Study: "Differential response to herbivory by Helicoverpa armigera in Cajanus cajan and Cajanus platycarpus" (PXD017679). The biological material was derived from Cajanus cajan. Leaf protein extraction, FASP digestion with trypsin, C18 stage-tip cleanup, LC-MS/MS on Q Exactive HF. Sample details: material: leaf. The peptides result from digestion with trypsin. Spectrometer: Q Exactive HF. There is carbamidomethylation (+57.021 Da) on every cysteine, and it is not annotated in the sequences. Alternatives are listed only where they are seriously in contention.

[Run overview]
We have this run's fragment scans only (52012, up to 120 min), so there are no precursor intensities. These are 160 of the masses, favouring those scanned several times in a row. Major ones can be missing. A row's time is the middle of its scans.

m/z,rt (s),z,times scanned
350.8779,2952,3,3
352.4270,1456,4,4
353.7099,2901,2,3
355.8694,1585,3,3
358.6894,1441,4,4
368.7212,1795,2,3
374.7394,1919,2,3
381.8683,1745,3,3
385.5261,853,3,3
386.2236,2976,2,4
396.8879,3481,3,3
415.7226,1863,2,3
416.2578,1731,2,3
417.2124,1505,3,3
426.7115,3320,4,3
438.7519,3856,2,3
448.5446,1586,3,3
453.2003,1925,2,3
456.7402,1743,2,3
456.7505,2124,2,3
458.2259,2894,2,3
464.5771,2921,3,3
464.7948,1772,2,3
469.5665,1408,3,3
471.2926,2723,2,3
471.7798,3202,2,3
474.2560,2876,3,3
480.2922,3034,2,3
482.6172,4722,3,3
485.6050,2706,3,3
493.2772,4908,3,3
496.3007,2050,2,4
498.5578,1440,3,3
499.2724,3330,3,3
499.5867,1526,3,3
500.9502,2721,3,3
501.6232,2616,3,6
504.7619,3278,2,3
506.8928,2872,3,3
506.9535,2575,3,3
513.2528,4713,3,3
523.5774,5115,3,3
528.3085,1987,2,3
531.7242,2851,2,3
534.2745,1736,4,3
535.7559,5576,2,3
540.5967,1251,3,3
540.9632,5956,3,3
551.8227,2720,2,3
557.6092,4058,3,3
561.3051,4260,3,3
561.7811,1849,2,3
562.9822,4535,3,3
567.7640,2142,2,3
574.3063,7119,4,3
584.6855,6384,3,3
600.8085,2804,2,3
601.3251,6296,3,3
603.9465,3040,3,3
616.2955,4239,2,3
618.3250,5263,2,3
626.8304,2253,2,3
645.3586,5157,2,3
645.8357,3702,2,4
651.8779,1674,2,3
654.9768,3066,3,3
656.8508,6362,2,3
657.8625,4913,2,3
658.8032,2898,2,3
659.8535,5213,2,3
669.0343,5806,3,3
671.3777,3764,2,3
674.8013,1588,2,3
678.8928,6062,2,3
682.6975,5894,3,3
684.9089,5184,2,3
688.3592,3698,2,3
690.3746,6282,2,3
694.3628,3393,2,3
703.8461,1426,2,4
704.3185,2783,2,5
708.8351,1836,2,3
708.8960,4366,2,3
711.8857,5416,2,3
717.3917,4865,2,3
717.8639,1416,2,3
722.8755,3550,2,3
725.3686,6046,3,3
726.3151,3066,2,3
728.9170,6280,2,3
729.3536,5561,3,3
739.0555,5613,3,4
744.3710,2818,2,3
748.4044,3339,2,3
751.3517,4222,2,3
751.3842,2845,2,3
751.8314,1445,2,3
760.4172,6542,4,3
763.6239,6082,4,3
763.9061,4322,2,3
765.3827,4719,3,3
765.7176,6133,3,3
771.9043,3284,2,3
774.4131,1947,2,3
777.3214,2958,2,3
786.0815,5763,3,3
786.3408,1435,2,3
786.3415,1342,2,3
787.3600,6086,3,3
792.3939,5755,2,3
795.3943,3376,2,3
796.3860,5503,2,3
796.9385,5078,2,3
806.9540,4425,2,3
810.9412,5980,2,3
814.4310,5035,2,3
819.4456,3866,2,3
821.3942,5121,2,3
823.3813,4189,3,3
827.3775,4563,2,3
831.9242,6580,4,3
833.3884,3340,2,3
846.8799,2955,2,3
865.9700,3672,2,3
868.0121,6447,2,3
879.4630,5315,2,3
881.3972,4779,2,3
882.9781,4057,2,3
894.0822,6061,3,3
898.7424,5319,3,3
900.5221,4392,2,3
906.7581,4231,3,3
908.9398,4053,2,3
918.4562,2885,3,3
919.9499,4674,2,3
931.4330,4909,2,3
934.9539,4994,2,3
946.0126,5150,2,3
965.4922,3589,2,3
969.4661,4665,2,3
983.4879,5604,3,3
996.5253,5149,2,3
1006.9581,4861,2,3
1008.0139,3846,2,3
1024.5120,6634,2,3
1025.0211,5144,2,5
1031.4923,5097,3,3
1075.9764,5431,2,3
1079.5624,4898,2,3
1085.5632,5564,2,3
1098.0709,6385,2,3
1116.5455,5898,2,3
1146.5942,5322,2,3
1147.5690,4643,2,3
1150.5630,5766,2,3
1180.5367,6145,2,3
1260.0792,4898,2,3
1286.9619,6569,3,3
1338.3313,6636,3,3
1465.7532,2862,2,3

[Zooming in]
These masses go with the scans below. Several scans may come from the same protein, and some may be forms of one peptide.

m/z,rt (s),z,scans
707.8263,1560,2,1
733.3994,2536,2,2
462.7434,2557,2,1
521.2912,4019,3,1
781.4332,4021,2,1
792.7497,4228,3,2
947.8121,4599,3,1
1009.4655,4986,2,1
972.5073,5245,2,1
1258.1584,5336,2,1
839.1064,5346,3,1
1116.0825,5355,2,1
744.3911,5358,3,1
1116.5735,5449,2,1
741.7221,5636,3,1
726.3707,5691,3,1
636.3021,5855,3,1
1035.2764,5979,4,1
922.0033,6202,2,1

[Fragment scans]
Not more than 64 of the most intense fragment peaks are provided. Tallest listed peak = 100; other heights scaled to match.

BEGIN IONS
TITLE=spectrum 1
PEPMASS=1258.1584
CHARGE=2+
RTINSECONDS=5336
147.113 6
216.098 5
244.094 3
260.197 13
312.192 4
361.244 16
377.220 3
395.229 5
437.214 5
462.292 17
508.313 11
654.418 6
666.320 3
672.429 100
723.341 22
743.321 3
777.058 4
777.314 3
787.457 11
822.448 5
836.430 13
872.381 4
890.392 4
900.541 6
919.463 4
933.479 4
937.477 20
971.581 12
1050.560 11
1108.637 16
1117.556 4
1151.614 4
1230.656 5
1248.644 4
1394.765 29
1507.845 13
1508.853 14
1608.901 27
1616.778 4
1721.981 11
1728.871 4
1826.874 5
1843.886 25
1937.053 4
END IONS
Marked peaks: 147.113 = y1 +K | 260.197 = y2 +L | 361.244 = y3 +T | 462.292 = y4 +T | 672.429 = y6 +PL | 787.457 = y7 +D | 900.541 = y8 +L | 971.581 = y9 +A | 1108.637 = y10 +H | 1394.765 = y13 +GTQ | 1507.845 = y14 +L | 1608.901 = y15 +T | 1721.981 = y16 +L | 1728.871 = b16 | 1843.886 = b17 +D | 654.418 = y6-H2O | 890.392 = b8-NH3 | 216.098 = internal-TN | 244.094 = internal-NE | 312.192 = internal-PLT | 437.214 = internal-HALD | 1508.853 = y14 13C
Proposed sequence: FSTNENTLTLGTQHALDPLTTLK, probability 0.99
Protein: Outer plastidial membrane protein porin (KK1_008467, A0A151TQF0)

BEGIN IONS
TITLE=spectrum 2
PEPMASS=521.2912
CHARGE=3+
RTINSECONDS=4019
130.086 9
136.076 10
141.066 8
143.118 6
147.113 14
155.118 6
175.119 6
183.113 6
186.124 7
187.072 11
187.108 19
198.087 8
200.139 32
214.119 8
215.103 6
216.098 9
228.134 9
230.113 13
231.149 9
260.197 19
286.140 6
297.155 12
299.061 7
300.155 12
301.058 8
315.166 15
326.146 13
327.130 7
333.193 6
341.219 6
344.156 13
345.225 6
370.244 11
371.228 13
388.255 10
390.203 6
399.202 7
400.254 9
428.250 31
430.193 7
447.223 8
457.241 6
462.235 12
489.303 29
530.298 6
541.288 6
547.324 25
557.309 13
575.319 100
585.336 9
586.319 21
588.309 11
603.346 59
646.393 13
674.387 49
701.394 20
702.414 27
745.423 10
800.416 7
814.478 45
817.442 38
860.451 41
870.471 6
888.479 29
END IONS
Marked peaks: 147.113 = y1 +K | 260.197 = y2 +L | 388.255 = y3 +Q | 489.303 = y4 +T | 603.346 = y5 +N | 702.414 = y6 +V | 817.442 = y7 +D | 888.479 = y8 +A | 186.124 = b2 +KG | 315.166 = b3 +E | 428.250 = b4 +L | 575.319 = b5 +F | 674.387 = b6 +V | 745.423 = b7 +A | 860.451 = b8 +D | 130.086 = y1-NH3 | 370.244 = y3-H2O | 371.228 = y3-NH3 | 585.336 = y5-H2O | 586.319 = y5-NH3 | 800.416 = y7-NH3 | 870.471 = y8-H2O | 297.155 = b3-H2O | 557.309 = b5-H2O | 400.254 = a4 | 547.324 = a5 | 646.393 = a6 | 187.072 = internal-GE | 187.108 = internal-DV-CO | 198.087 = internal-NT-H2O | 214.119 = internal-VN | 215.103 = internal-DV | 216.098 = internal-NT | 230.113 = internal-TQ | 286.140 = internal-VAD | 300.155 = internal-GEL | 326.146 = internal-NTQ-H2O | 344.156 = internal-NTQ | 390.203 = internal-ELF | 430.193 = internal-DVNT | 447.223 = internal-GELF | 457.241 = internal-NTQL
Proposed sequence: KGELFVADVNTQLK, probability 0.99
Protein: Outer plastidial membrane protein porin (KK1_008467, A0A151TQF0)

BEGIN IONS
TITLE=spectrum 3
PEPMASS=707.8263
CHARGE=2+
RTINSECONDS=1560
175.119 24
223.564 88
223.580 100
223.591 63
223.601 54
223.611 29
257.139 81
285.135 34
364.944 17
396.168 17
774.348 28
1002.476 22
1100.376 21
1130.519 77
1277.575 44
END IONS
Marked peaks: 175.119 = y1 +R | 774.348 = y6 | 1130.519 = y9 +ENI | 285.135 = b2 +HF | 396.168 = b3-H2O | 257.139 = a2
Proposed sequence: HFENIQNQNDR, probability 0.90
Protein: Protein TRIGALACTOSYLDIACYLGLYCEROL 4, chloroplastic (KK1_016863, A0A151T5M7)

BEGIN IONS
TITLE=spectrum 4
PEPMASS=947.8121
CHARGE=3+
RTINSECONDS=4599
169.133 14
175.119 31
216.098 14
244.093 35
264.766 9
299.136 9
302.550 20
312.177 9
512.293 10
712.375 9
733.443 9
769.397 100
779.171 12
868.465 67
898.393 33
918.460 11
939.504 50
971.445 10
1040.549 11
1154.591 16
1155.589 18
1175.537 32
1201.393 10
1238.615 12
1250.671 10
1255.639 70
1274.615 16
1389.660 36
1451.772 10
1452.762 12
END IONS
Marked peaks: 175.119 = y1 +R | 312.177 = y2 +H | 512.293 = y4 +VT | 712.375 = y6 +AE | 769.397 = y7 +G | 868.465 = y8 +V | 939.504 = y9 +A | 1040.549 = y10 +T | 1154.591 = y11 +N | 1255.639 = y12 +T | 1451.772 = y14 +PV | 244.093 = b3 +GDA | 1274.615 = b12 | 1238.615 = y12-NH3 | 216.098 = a3 | 1155.589 = y11 13C
Proposed sequence: GDALNAAYYHVVNPVTNTAVGAEVTHR at M+2, probability 0.99
Protein: Outer plastidial membrane protein porin (KK1_008467, A0A151TQF0)

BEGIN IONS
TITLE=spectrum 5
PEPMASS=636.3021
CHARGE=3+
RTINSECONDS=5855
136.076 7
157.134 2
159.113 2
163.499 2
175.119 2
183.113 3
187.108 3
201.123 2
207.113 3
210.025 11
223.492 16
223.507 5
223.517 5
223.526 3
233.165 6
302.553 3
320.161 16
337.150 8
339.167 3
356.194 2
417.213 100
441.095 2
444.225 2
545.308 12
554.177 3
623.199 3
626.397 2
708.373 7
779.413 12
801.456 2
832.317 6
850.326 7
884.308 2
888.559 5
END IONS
Marked peaks: -
Proposed sequence: no confident match

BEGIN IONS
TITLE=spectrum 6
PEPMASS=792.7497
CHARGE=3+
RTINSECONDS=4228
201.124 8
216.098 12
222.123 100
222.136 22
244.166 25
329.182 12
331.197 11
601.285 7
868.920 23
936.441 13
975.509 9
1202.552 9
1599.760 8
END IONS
Marked peaks: 244.166 = y2 +PK | 331.197 = y3 +S | 936.441 = y8 | 601.285 = y10^2 +HQ | 868.920 = y15^2 | 216.098 = b3 +AGS | 329.182 = b4 +L | 201.124 = internal-SL
Proposed sequence: AGSLVVIHGDLIHQSFENQSPK, probability 0.90
Protein: Phytanoyl-CoA dioxygenase domain-containing protein 1 (KK1_037776, A0A151RE36)

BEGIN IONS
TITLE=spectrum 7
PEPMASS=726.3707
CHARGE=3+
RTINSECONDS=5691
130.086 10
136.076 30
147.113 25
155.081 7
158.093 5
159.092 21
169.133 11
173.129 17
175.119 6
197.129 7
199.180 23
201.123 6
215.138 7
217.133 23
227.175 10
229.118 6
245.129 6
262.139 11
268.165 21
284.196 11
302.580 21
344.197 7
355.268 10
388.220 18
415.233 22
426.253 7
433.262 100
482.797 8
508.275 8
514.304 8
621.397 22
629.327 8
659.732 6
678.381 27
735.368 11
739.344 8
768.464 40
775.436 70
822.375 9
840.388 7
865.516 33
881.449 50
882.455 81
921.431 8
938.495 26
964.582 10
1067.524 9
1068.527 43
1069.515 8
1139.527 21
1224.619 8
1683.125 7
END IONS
Marked peaks: 147.113 = y1 +K | 262.139 = y2 +D | 508.275 = y4 +FV | 678.381 = y6 +GL | 775.436 = y7 +P | 388.220 = y7^2 | 938.495 = y8 +Y | 245.129 = b2 +FP | 739.344 = b6 | 840.388 = b7 +T | 1139.527 = b10 +VEA | 130.086 = y1-NH3 | 822.375 = b7-H2O | 217.133 = a2 | 268.165 = internal-PGL | 415.233 = internal-PGLF | 514.304 = internal-PGLFV | 629.327 = internal-PGLFVD | 136.076 = Y immonium
Proposed sequence: FPQ(+0.98)HDLTVEAVYPGLFVDK at M+1, probability 0.90
Protein: Protein TRIGALACTOSYLDIACYLGLYCEROL 4, chloroplastic (KK1_016863, A0A151T5M7)

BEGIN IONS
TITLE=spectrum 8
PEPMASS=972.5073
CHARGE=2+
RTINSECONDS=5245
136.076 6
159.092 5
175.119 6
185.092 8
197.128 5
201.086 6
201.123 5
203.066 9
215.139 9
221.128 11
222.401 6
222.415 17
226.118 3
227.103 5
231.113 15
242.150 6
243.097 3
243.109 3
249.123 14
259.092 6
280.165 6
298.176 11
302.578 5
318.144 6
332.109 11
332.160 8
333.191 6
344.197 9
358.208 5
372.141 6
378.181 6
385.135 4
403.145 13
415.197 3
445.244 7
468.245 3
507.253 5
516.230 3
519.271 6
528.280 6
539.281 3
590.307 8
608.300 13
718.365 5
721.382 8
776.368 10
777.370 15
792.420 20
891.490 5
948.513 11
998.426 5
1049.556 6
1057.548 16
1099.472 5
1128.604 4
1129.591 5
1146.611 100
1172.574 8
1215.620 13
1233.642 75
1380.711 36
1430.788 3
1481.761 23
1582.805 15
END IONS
Marked peaks: 175.119 = y1 +R | 333.191 = y3 +GT | 507.253 = y5 +SS | 608.300 = y6 +T | 721.382 = y7 +I | 792.420 = y8 +A | 891.490 = y9 +V | 948.513 = y10 +G | 1049.556 = y11 +T | 1146.611 = y12 +P | 1233.642 = y13 +S | 1380.711 = y14 +F | 1481.761 = y15 +T | 1582.805 = y16 +T | 249.123 = b2 +FT | 1128.604 = y12-H2O | 1129.591 = y12-NH3 | 231.113 = b2-H2O | 344.197 = b3-H2O | 445.244 = b4-H2O | 221.128 = a2 | 185.092 = internal-SP | 197.128 = internal-TI-H2O | 215.139 = internal-TI | 332.160 = internal-FSP
Proposed sequence: FTITTFSPTGVAITSSGTR, probability 0.99
Protein: Outer plastidial membrane protein porin (KK1_008467, A0A151TQF0)

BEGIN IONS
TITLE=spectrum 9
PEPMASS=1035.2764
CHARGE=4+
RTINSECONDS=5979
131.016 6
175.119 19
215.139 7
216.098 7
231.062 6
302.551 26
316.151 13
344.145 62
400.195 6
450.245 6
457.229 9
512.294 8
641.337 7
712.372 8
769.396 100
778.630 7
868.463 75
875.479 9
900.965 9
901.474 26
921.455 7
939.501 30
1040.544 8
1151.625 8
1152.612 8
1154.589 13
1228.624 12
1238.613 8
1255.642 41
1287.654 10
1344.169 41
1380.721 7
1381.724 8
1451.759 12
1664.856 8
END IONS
Marked peaks: 175.119 = y1 +R | 512.294 = y4 +VTH | 641.337 = y5 +E | 712.372 = y6 +A | 769.396 = y7 +G | 868.463 = y8 +V | 939.501 = y9 +A | 1040.544 = y10 +T | 1154.589 = y11 +N | 1255.642 = y12 +T | 1451.759 = y14 +PV | 231.062 = b2 +DD | 344.145 = b3 +L | 457.229 = b4 +I | 1344.169 = b25^2 | 1238.613 = y12-NH3 | 316.151 = a3 | 215.139 = internal-LT | 216.098 = internal-TN | 400.195 = internal-YHV | 450.245 = internal-HVVN
Proposed sequence: DDLIASLTLNDKGDALNAAYYHVVNPVTNTAVGAEVTHR, probability 0.90
Protein: Outer plastidial membrane protein porin (KK1_008467, A0A151TQF0)

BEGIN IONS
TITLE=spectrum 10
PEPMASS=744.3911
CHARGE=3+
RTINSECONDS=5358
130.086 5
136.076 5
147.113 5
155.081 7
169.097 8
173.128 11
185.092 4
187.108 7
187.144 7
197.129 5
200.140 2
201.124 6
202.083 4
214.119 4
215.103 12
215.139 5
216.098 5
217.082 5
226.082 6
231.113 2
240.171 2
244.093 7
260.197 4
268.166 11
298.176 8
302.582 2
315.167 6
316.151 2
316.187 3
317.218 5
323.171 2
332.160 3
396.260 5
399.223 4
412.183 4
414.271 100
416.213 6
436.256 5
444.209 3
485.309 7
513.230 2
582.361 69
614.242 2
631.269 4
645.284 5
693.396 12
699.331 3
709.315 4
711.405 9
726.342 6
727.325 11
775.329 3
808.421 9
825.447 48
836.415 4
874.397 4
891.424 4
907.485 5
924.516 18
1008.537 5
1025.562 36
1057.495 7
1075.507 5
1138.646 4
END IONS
Marked peaks: 147.113 = y1 +K | 260.197 = y2 +L | 317.218 = y3 +G | 414.271 = y4 +P | 485.309 = y5 +A | 582.361 = y6 +P | 711.405 = y7 +E | 825.447 = y8 +N | 924.516 = y9 +V | 1025.562 = y10 +T | 1138.646 = y11 +I | 215.103 = b2 +VD | 316.151 = b3 +T | 631.269 = b6 +NSN | 891.424 = b8 +LF | 130.086 = y1-NH3 | 396.260 = y4-H2O | 693.396 = y7-H2O | 808.421 = y8-NH3 | 907.485 = y9-NH3 | 1008.537 = y10-NH3 | 412.183 = b4-H2O | 614.242 = b6-NH3 | 726.342 = b7-H2O | 727.325 = b7-NH3 | 874.397 = b8-NH3 | 1075.507 = b10-H2O | 187.108 = a2 | 155.081 = internal-PG | 169.097 = internal-PA | 173.128 = internal-TV-CO | 187.144 = internal-TI-CO | 197.129 = internal-TI-H2O | 201.124 = internal-TV | 202.083 = internal-NS | 214.119 = internal-VN | 215.139 = internal-TI | 216.098 = internal-TN | 217.082 = internal-DT | 226.082 = internal-NE-H2O | 244.093 = internal-NE | 268.166 = internal-PGL | 298.176 = internal-TTI-H2O | 315.167 = internal-SNL | 316.187 = internal-TTI | 323.171 = internal-PAPG | 436.256 = internal-PAPGL | 444.209 = internal-TVNE
Proposed sequence: VDTNSNLFTTITVNEPAPGLK, probability 0.99
Protein: Outer plastidial membrane protein porin (KK1_008467, A0A151TQF0)

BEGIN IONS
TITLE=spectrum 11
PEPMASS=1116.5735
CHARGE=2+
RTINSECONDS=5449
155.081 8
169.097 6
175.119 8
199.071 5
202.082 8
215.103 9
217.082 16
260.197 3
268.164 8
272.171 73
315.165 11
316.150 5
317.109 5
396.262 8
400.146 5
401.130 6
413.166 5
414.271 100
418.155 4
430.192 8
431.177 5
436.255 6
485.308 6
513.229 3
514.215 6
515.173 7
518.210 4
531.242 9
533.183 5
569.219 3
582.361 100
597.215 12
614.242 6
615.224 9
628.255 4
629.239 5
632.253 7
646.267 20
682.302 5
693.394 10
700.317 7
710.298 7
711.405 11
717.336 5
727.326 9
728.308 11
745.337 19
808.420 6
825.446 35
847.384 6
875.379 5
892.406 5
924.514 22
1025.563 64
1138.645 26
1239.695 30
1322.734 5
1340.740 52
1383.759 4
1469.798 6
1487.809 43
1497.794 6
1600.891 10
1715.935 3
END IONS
Compared with scan 10, this peptide measures about 0.98 Da heavier. Shared peaks include that scan's y4, y5, y6, y7, y8, y9, y10 and y11. Moved by the same mass: that scan's b6 to 632.253, b8 to 892.406.
Marked peaks: 260.197 = y2 +LK | 414.271 = y4 +PG | 485.308 = y5 +A | 582.361 = y6 +P | 711.405 = y7 +E | 825.446 = y8 +N | 924.514 = y9 +V | 1025.563 = y10 +T | 1138.645 = y11 +I | 1239.695 = y12 +T | 1340.740 = y13 +T | 1487.809 = y14 +F | 1600.891 = y15 +L | 215.103 = b2 +VD | 316.150 = b3 +T | 431.177 = b4 +N(+0.98) | 518.210 = b5 +S | 632.253 = b6 +N | 745.337 = b7 +L | 892.406 = b8 +F | 396.262 = y4-H2O | 693.394 = y7-H2O | 808.420 = y8-NH3 | 1322.734 = y13-H2O | 1469.798 = y14-H2O | 413.166 = b4-H2O | 614.242 = b6-H2O | 615.224 = b6-NH3 | 727.326 = b7-H2O | 728.308 = b7-NH3 | 875.379 = b8-NH3 | 155.081 = internal-PG | 169.097 = internal-PA | 199.071 = internal-DT-H2O | 202.082 = internal-SN | 217.082 = internal-DT | 268.164 = internal-PGL | 315.165 = internal-SNL | 317.109 = internal-N(+0.98)SN | 418.155 = internal-TN(+0.98)SN | 430.192 = internal-N(+0.98)SNL | 436.255 = internal-PAPGL
Proposed sequence: VDTN(+0.98)SNLFTTITVNEPAPGLK, probability 0.98
Protein: Outer plastidial membrane protein porin (KK1_008467, A0A151TQF0)

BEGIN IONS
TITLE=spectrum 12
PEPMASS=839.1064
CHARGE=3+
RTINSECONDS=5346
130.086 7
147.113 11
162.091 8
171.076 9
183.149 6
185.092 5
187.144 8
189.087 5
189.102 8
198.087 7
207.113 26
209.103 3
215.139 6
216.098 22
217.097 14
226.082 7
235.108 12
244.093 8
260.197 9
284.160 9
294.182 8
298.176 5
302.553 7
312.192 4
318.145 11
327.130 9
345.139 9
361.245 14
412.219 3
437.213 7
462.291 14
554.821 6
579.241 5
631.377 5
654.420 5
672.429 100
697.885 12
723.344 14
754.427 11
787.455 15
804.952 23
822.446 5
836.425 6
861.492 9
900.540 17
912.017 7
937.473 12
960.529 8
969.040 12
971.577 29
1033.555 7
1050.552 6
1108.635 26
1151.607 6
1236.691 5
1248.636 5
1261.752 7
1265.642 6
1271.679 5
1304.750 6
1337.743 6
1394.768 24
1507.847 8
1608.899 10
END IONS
Same neutral mass as scan 1, in a different charge state and at about the same time. The peaks in common include that scan's y6, y7, y8, y9, y10, y13, y14 and y15.
Marked peaks: 147.113 = y1 +K | 260.197 = y2 +L | 361.245 = y3 +T | 462.291 = y4 +T | 672.429 = y6 +PL | 787.455 = y7 +D | 900.540 = y8 +L | 971.577 = y9 +A | 1108.635 = y10 +H | 554.821 = y10^2 | 1236.691 = y11 +Q | 1337.743 = y12 +T | 1394.768 = y13 +G | 697.885 = y13^2 | 1507.847 = y14 +L | 754.427 = y14^2 | 1608.899 = y15 +T | 804.952 = y15^2 | 861.492 = y16^2 +L | 912.017 = y17^2 +T | 969.040 = y18^2 +N | 1033.555 = y19^2 +E | 235.108 = b2 +FS | 579.241 = b5 +TNE | 130.086 = y1-NH3 | 654.420 = y6-H2O | 960.529 = y18-NH3^2 | 217.097 = b2-H2O | 318.145 = b3-H2O | 207.113 = a2 | 171.076 = internal-ST-H2O | 187.144 = internal-TL-CO | 189.087 = internal-ST | 198.087 = internal-TN-H2O | 209.103 = internal-HA | 215.139 = internal-TL | 216.098 = internal-TN | 226.082 = internal-NE-H2O | 244.093 = internal-NE | 294.182 = internal-PLT-H2O | 312.192 = internal-PLT | 327.130 = internal-TNE-H2O | 345.139 = internal-TNE | 437.213 = internal-HALD
Proposed sequence: FSTNENTLTLGTQHALDPLTTLK, probability 0.99
Protein: Outer plastidial membrane protein porin (KK1_008467, A0A151TQF0)

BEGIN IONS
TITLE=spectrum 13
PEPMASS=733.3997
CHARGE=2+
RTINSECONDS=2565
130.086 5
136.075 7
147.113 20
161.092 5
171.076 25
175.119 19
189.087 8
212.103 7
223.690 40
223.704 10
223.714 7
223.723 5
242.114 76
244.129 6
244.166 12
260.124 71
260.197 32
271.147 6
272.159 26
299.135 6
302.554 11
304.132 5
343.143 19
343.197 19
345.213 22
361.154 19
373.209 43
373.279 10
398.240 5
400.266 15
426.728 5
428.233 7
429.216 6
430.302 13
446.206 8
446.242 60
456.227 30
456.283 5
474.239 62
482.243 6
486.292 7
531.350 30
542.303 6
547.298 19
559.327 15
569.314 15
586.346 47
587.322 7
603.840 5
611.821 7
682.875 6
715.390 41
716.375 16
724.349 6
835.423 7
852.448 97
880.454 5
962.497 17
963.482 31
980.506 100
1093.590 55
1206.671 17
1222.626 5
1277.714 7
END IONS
Marked peaks: 147.113 = y1 +K | 244.166 = y2 +P | 400.266 = y3 +R | 586.346 = y4 +W | 715.390 = y5 +E | 852.448 = y6 +H | 426.728 = y6^2 | 980.506 = y7 +Q | 1093.590 = y8 +I | 547.298 = y8^2 | 1206.671 = y9 +L | 603.840 = y9^2 | 1277.714 = y10 +A | 682.875 = y11^2 +S | 189.087 = b2 +TS | 260.124 = b3 +A | 373.209 = b4 +L | 486.292 = b5 +I | 880.454 = b8 +QHE | 1222.626 = b10 +WR | 611.821 = b10^2 | 130.086 = y1-NH3 | 569.314 = y4-NH3 | 835.423 = y6-NH3 | 962.497 = y7-H2O | 963.482 = y7-NH3 | 482.243 = y7-NH3^2 | 171.076 = b2-H2O | 242.114 = b3-H2O | 161.092 = a2 | 345.213 = a4 | 272.159 = internal-SAL
Proposed sequence: TSALIQHEWRPK, probability 0.99
Protein: Outer plastidial membrane protein porin (KK1_008467, A0A151TQF0)

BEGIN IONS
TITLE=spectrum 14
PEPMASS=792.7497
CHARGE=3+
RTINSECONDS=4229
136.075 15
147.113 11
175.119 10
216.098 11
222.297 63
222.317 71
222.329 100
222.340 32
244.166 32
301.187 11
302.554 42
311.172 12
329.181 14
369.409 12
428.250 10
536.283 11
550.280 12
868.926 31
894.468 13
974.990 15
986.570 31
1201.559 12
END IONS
The same precursor as scan 6 and at about the same time. The peaks in common include scan 6's b3, b4, y2 and y15^2.
Marked peaks: 147.113 = y1 +K | 244.166 = y2 +P | 1201.559 = y10 | 868.926 = y15^2 | 974.990 = y17^2 +VI | 216.098 = b3 +AGS | 329.181 = b4 +L | 428.250 = b5 +V | 311.172 = b4-H2O | 301.187 = a4
Proposed sequence: AGSLVVIHGDLIHQSFENQSPK, probability 0.90
Protein: Phytanoyl-CoA dioxygenase domain-containing protein 1 (KK1_037776, A0A151RE36)

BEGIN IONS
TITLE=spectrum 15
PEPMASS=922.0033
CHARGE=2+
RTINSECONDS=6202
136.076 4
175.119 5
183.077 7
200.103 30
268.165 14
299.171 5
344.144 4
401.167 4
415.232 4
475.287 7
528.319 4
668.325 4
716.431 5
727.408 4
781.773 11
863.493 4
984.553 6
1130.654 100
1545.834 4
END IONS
Marked peaks: 475.287 = y5 | 716.431 = y7 +LQ | 863.493 = y8 +F | 1130.654 = y11 +PGI | 200.103 = b2 +AQ | 299.171 = b3 +V | 183.077 = b2-NH3 | 268.165 = internal-GIP | 344.144 = internal-VED | 401.167 = internal-VEDG | 415.232 = internal-PGIF | 528.319 = internal-PGIFL
Proposed sequence: AQVEDGIPGIFLQASGIK, probability 0.90
Protein: Protein TRIGALACTOSYLDIACYLGLYCEROL 4, chloroplastic (KK1_016863, A0A151T5M7)

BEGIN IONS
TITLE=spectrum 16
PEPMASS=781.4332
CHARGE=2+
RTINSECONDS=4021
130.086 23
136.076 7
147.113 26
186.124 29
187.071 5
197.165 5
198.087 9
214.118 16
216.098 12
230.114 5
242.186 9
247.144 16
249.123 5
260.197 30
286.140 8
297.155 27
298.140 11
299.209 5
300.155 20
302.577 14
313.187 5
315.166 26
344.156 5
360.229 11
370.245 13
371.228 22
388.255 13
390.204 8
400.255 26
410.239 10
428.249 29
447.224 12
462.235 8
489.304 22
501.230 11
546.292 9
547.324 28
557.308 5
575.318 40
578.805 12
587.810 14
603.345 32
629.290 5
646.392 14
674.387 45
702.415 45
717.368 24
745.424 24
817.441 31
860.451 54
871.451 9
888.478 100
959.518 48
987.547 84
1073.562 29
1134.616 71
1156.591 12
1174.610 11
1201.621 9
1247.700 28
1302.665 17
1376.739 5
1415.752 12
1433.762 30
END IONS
Same neutral mass as scan 2, in a different charge state and at about the same time. The peaks in common include that scan's y1, y2, y3, y4, y5, y6, y7 and y8.
Marked peaks: 147.113 = y1 +K | 260.197 = y2 +L | 388.255 = y3 +Q | 489.304 = y4 +T | 603.345 = y5 +N | 702.415 = y6 +V | 817.441 = y7 +D | 888.478 = y8 +A | 987.547 = y9 +V | 1134.616 = y10 +F | 1247.700 = y11 +L | 1376.739 = y12 +E | 1433.762 = y13 +G | 186.124 = b2 +KG | 315.166 = b3 +E | 428.249 = b4 +L | 575.318 = b5 +F | 674.387 = b6 +V | 745.424 = b7 +A | 860.451 = b8 +D | 959.518 = b9 +V | 1073.562 = b10 +N | 1174.610 = b11 +T | 587.810 = b11^2 | 1302.665 = b12 +Q | 1415.752 = b13 +L | 130.086 = y1-NH3 | 242.186 = y2-H2O | 370.245 = y3-H2O | 371.228 = y3-NH3 | 871.451 = y8-NH3 | 297.155 = b3-H2O | 298.140 = b3-NH3 | 410.239 = b4-H2O | 557.308 = b5-H2O | 1156.591 = b11-H2O | 578.805 = b11-H2O^2 | 400.255 = a4 | 547.324 = a5 | 646.392 = a6 | 187.071 = internal-GE | 198.087 = internal-NT-H2O | 214.118 = internal-VN | 216.098 = internal-NT | 230.114 = internal-TQ | 247.144 = internal-FV | 286.140 = internal-VAD | 300.155 = internal-GEL | 344.156 = internal-NTQ | 360.229 = internal-LFV | 390.204 = internal-ELF | 447.224 = internal-GELF
Proposed sequence: KGELFVADVNTQLK, probability 0.99
Protein: Outer plastidial membrane protein porin (KK1_008467, A0A151TQF0)

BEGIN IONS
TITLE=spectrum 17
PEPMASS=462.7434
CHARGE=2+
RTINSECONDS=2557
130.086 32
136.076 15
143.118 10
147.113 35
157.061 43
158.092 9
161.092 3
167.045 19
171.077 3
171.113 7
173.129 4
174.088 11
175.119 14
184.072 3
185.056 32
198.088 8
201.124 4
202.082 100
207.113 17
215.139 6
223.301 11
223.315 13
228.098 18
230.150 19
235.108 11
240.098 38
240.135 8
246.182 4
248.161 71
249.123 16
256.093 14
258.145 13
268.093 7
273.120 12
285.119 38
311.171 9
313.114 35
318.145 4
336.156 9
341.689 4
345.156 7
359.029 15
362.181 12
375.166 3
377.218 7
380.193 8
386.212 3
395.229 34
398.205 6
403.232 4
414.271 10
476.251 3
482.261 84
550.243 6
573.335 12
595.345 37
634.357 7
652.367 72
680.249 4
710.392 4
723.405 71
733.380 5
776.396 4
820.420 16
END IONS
Marked peaks: 147.113 = y1 +K | 248.161 = y2 +T | 395.229 = y3 +F | 482.261 = y4 +S | 595.345 = y5 +L | 652.367 = y6 +G | 723.405 = y7 +A | 202.082 = b2 +SN | 273.120 = b3 +A | 130.086 = y1-NH3 | 230.150 = y2-H2O | 377.218 = y3-H2O | 634.357 = y6-H2O | 820.420 = y8-NH3 | 184.072 = b2-H2O | 185.056 = b2-NH3 | 256.093 = b3-NH3 | 313.114 = b4-NH3 | 174.088 = a2 | 143.118 = internal-GL-CO | 171.113 = internal-GL | 173.129 = internal-LS-CO | 201.124 = internal-LS | 207.113 = internal-SF-CO | 235.108 = internal-SF | 240.135 = internal-GLS-H2O | 249.123 = internal-FT | 258.145 = internal-GLS | 318.145 = internal-SFT-H2O | 336.156 = internal-SFT
Proposed sequence: SNAGLSFTK, probability 0.99
Protein: Outer plastidial membrane protein porin (KK1_008467, A0A151TQF0)

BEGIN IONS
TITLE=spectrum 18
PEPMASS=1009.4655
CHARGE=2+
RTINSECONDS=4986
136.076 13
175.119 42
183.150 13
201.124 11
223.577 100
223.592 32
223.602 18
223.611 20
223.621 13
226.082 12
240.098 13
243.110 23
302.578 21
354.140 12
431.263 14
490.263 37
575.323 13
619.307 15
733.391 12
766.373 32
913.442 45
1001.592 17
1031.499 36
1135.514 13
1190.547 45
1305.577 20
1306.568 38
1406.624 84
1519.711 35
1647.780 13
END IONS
Marked peaks: 175.119 = y1 +R | 490.263 = y4 +SVE | 619.307 = y5 +E | 766.373 = y6 +F | 913.442 = y7 +F | 1190.547 = y9 +NY | 1305.577 = y10 +D | 1406.624 = y11 +T | 1519.711 = y12 +L | 1647.780 = y13 +Q | 243.110 = b2 +NQ | 226.082 = b2-NH3 | 354.140 = b3-NH3 | 136.076 = Y immonium
Proposed sequence: NQQQLTDNYFFESVER, probability 0.99
Protein: Phytanoyl-CoA dioxygenase domain-containing protein 1 (KK1_037776, A0A151RE36)

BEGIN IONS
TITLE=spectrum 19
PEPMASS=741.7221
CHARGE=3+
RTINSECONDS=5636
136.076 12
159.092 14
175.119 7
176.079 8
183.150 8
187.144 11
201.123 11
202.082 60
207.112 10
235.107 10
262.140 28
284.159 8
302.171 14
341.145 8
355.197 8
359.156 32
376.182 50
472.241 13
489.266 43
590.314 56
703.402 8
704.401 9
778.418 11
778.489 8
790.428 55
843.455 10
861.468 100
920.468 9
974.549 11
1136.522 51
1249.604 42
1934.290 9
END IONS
Marked peaks: 262.140 = y2 +DK | 376.182 = y3 +N | 489.266 = y4 +L | 590.314 = y5 +T | 703.402 = y6 +L | 790.428 = y7 +S | 861.468 = y8 +A | 974.549 = y9 +I | 202.082 = b2 +SN | 1136.522 = b11 | 1249.604 = b12 +L | 359.156 = y3-NH3 | 472.241 = y4-NH3 | 843.455 = y8-H2O | 201.123 = internal-LS | 207.112 = internal-SF-CO | 235.107 = internal-SF | 284.159 = internal-SLT-H2O | 302.171 = internal-SLT
Proposed sequence: SNAGLSFTKDDLIASLTLNDK, probability 0.99
Protein: Outer plastidial membrane protein porin (KK1_008467, A0A151TQF0)

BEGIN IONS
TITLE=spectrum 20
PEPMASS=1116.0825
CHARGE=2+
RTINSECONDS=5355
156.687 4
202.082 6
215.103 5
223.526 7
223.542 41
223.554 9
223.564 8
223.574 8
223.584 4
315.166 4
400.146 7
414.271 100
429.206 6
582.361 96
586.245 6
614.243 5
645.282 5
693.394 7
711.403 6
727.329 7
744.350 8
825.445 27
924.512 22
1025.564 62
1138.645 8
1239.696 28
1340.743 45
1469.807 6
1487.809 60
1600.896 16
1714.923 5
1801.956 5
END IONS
The same neutral mass as scan 10, at another charge and at about the same time. The peaks in common include that scan's b2, y4, y6, y7, y8, y9, y10 and y11.
Marked peaks: 414.271 = y4 | 582.361 = y6 +PA | 711.403 = y7 +E | 825.445 = y8 +N | 924.512 = y9 +V | 1025.564 = y10 +T | 1138.645 = y11 +I | 1239.696 = y12 +T | 1340.743 = y13 +T | 1487.809 = y14 +F | 1600.896 = y15 +L | 1714.923 = y16 +N | 1801.956 = y17 +S | 215.103 = b2 +VD | 744.350 = b7 | 693.394 = y7-H2O | 1469.807 = y14-H2O | 614.243 = b6-NH3 | 727.329 = b7-NH3 | 202.082 = internal-NS | 315.166 = internal-SNL | 429.206 = internal-NSNL
Proposed sequence: VDTNSNLFTTITVNEPAPGLK, probability 0.99
Protein: Outer plastidial membrane protein porin (KK1_008467, A0A151TQF0)

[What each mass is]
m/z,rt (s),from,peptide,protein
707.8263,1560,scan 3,HFENIQNQNDR,"Protein TRIGALACTOSYLDIACYLGLYCEROL 4, chloroplastic (A0A151T5M7)"
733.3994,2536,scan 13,TSALIQHEWRPK,Outer plastidial membrane protein porin (A0A151TQF0)
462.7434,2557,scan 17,SNAGLSFTK,Outer plastidial membrane protein porin (A0A151TQF0)
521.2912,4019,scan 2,KGELFVADVNTQLK,Outer plastidial membrane protein porin (A0A151TQF0)
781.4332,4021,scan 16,KGELFVADVNTQLK,Outer plastidial membrane protein porin (A0A151TQF0)
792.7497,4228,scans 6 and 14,AGSLVVIHGDLIHQSFENQSPK,Phytanoyl-CoA dioxygenase domain-containing protein 1 (A0A151RE36)
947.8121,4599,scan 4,GDALNAAYYHVVNPVTNTAVGAEVTHR at M+2,Outer plastidial membrane protein porin (A0A151TQF0)
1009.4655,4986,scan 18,NQQQLTDNYFFESVER,Phytanoyl-CoA dioxygenase domain-containing protein 1 (A0A151RE36)
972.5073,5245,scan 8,FTITTFSPTGVAITSSGTR,Outer plastidial membrane protein porin (A0A151TQF0)
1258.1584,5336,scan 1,FSTNENTLTLGTQHALDPLTTLK,Outer plastidial membrane protein porin (A0A151TQF0)
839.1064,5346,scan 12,FSTNENTLTLGTQHALDPLTTLK,Outer plastidial membrane protein porin (A0A151TQF0)
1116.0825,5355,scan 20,VDTNSNLFTTITVNEPAPGLK,Outer plastidial membrane protein porin (A0A151TQF0)
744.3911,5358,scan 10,VDTNSNLFTTITVNEPAPGLK,Outer plastidial membrane protein porin (A0A151TQF0)
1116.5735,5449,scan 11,VDTN(+0.98)SNLFTTITVNEPAPGLK,Outer plastidial membrane protein porin (A0A151TQF0)
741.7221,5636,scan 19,SNAGLSFTKDDLIASLTLNDK,Outer plastidial membrane protein porin (A0A151TQF0)
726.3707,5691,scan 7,FPQ(+0.98)HDLTVEAVYPGLFVDK at M+1,"Protein TRIGALACTOSYLDIACYLGLYCEROL 4, chloroplastic (A0A151T5M7)"
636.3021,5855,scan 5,not assigned,-
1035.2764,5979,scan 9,DDLIASLTLNDKGDALNAAYYHVVNPVTNTAVGAEVTHR,Outer plastidial membrane protein porin (A0A151TQF0)
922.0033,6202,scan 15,AQVEDGIPGIFLQASGIK,"Protein TRIGALACTOSYLDIACYLGLYCEROL 4, chloroplastic (A0A151T5M7)"

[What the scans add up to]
- Scans 1, 2, 4, 8, 9, 10, 11, 12, 13, 16, 17, 19 and 20: 9 peptides of Outer plastidial membrane protein porin (KK1_008467, A0A151TQF0). These scans cover residues 29-61, 71-91, 158-228 and 237-248 of its 276 residues.
- Scans 3, 7 and 15: 3 peptides of Protein TRIGALACTOSYLDIACYLGLYCEROL 4, chloroplastic (KK1_016863, A0A151T5M7). These scans cover residues 172-190, 230-240 and 312-329 of its 472 residues.
- Scans 6, 14 and 18: 2 peptides of Phytanoyl-CoA dioxygenase domain-containing protein 1 (KK1_037776, A0A151RE36). These scans cover residues 61-76 and 229-250 of its 285 residues.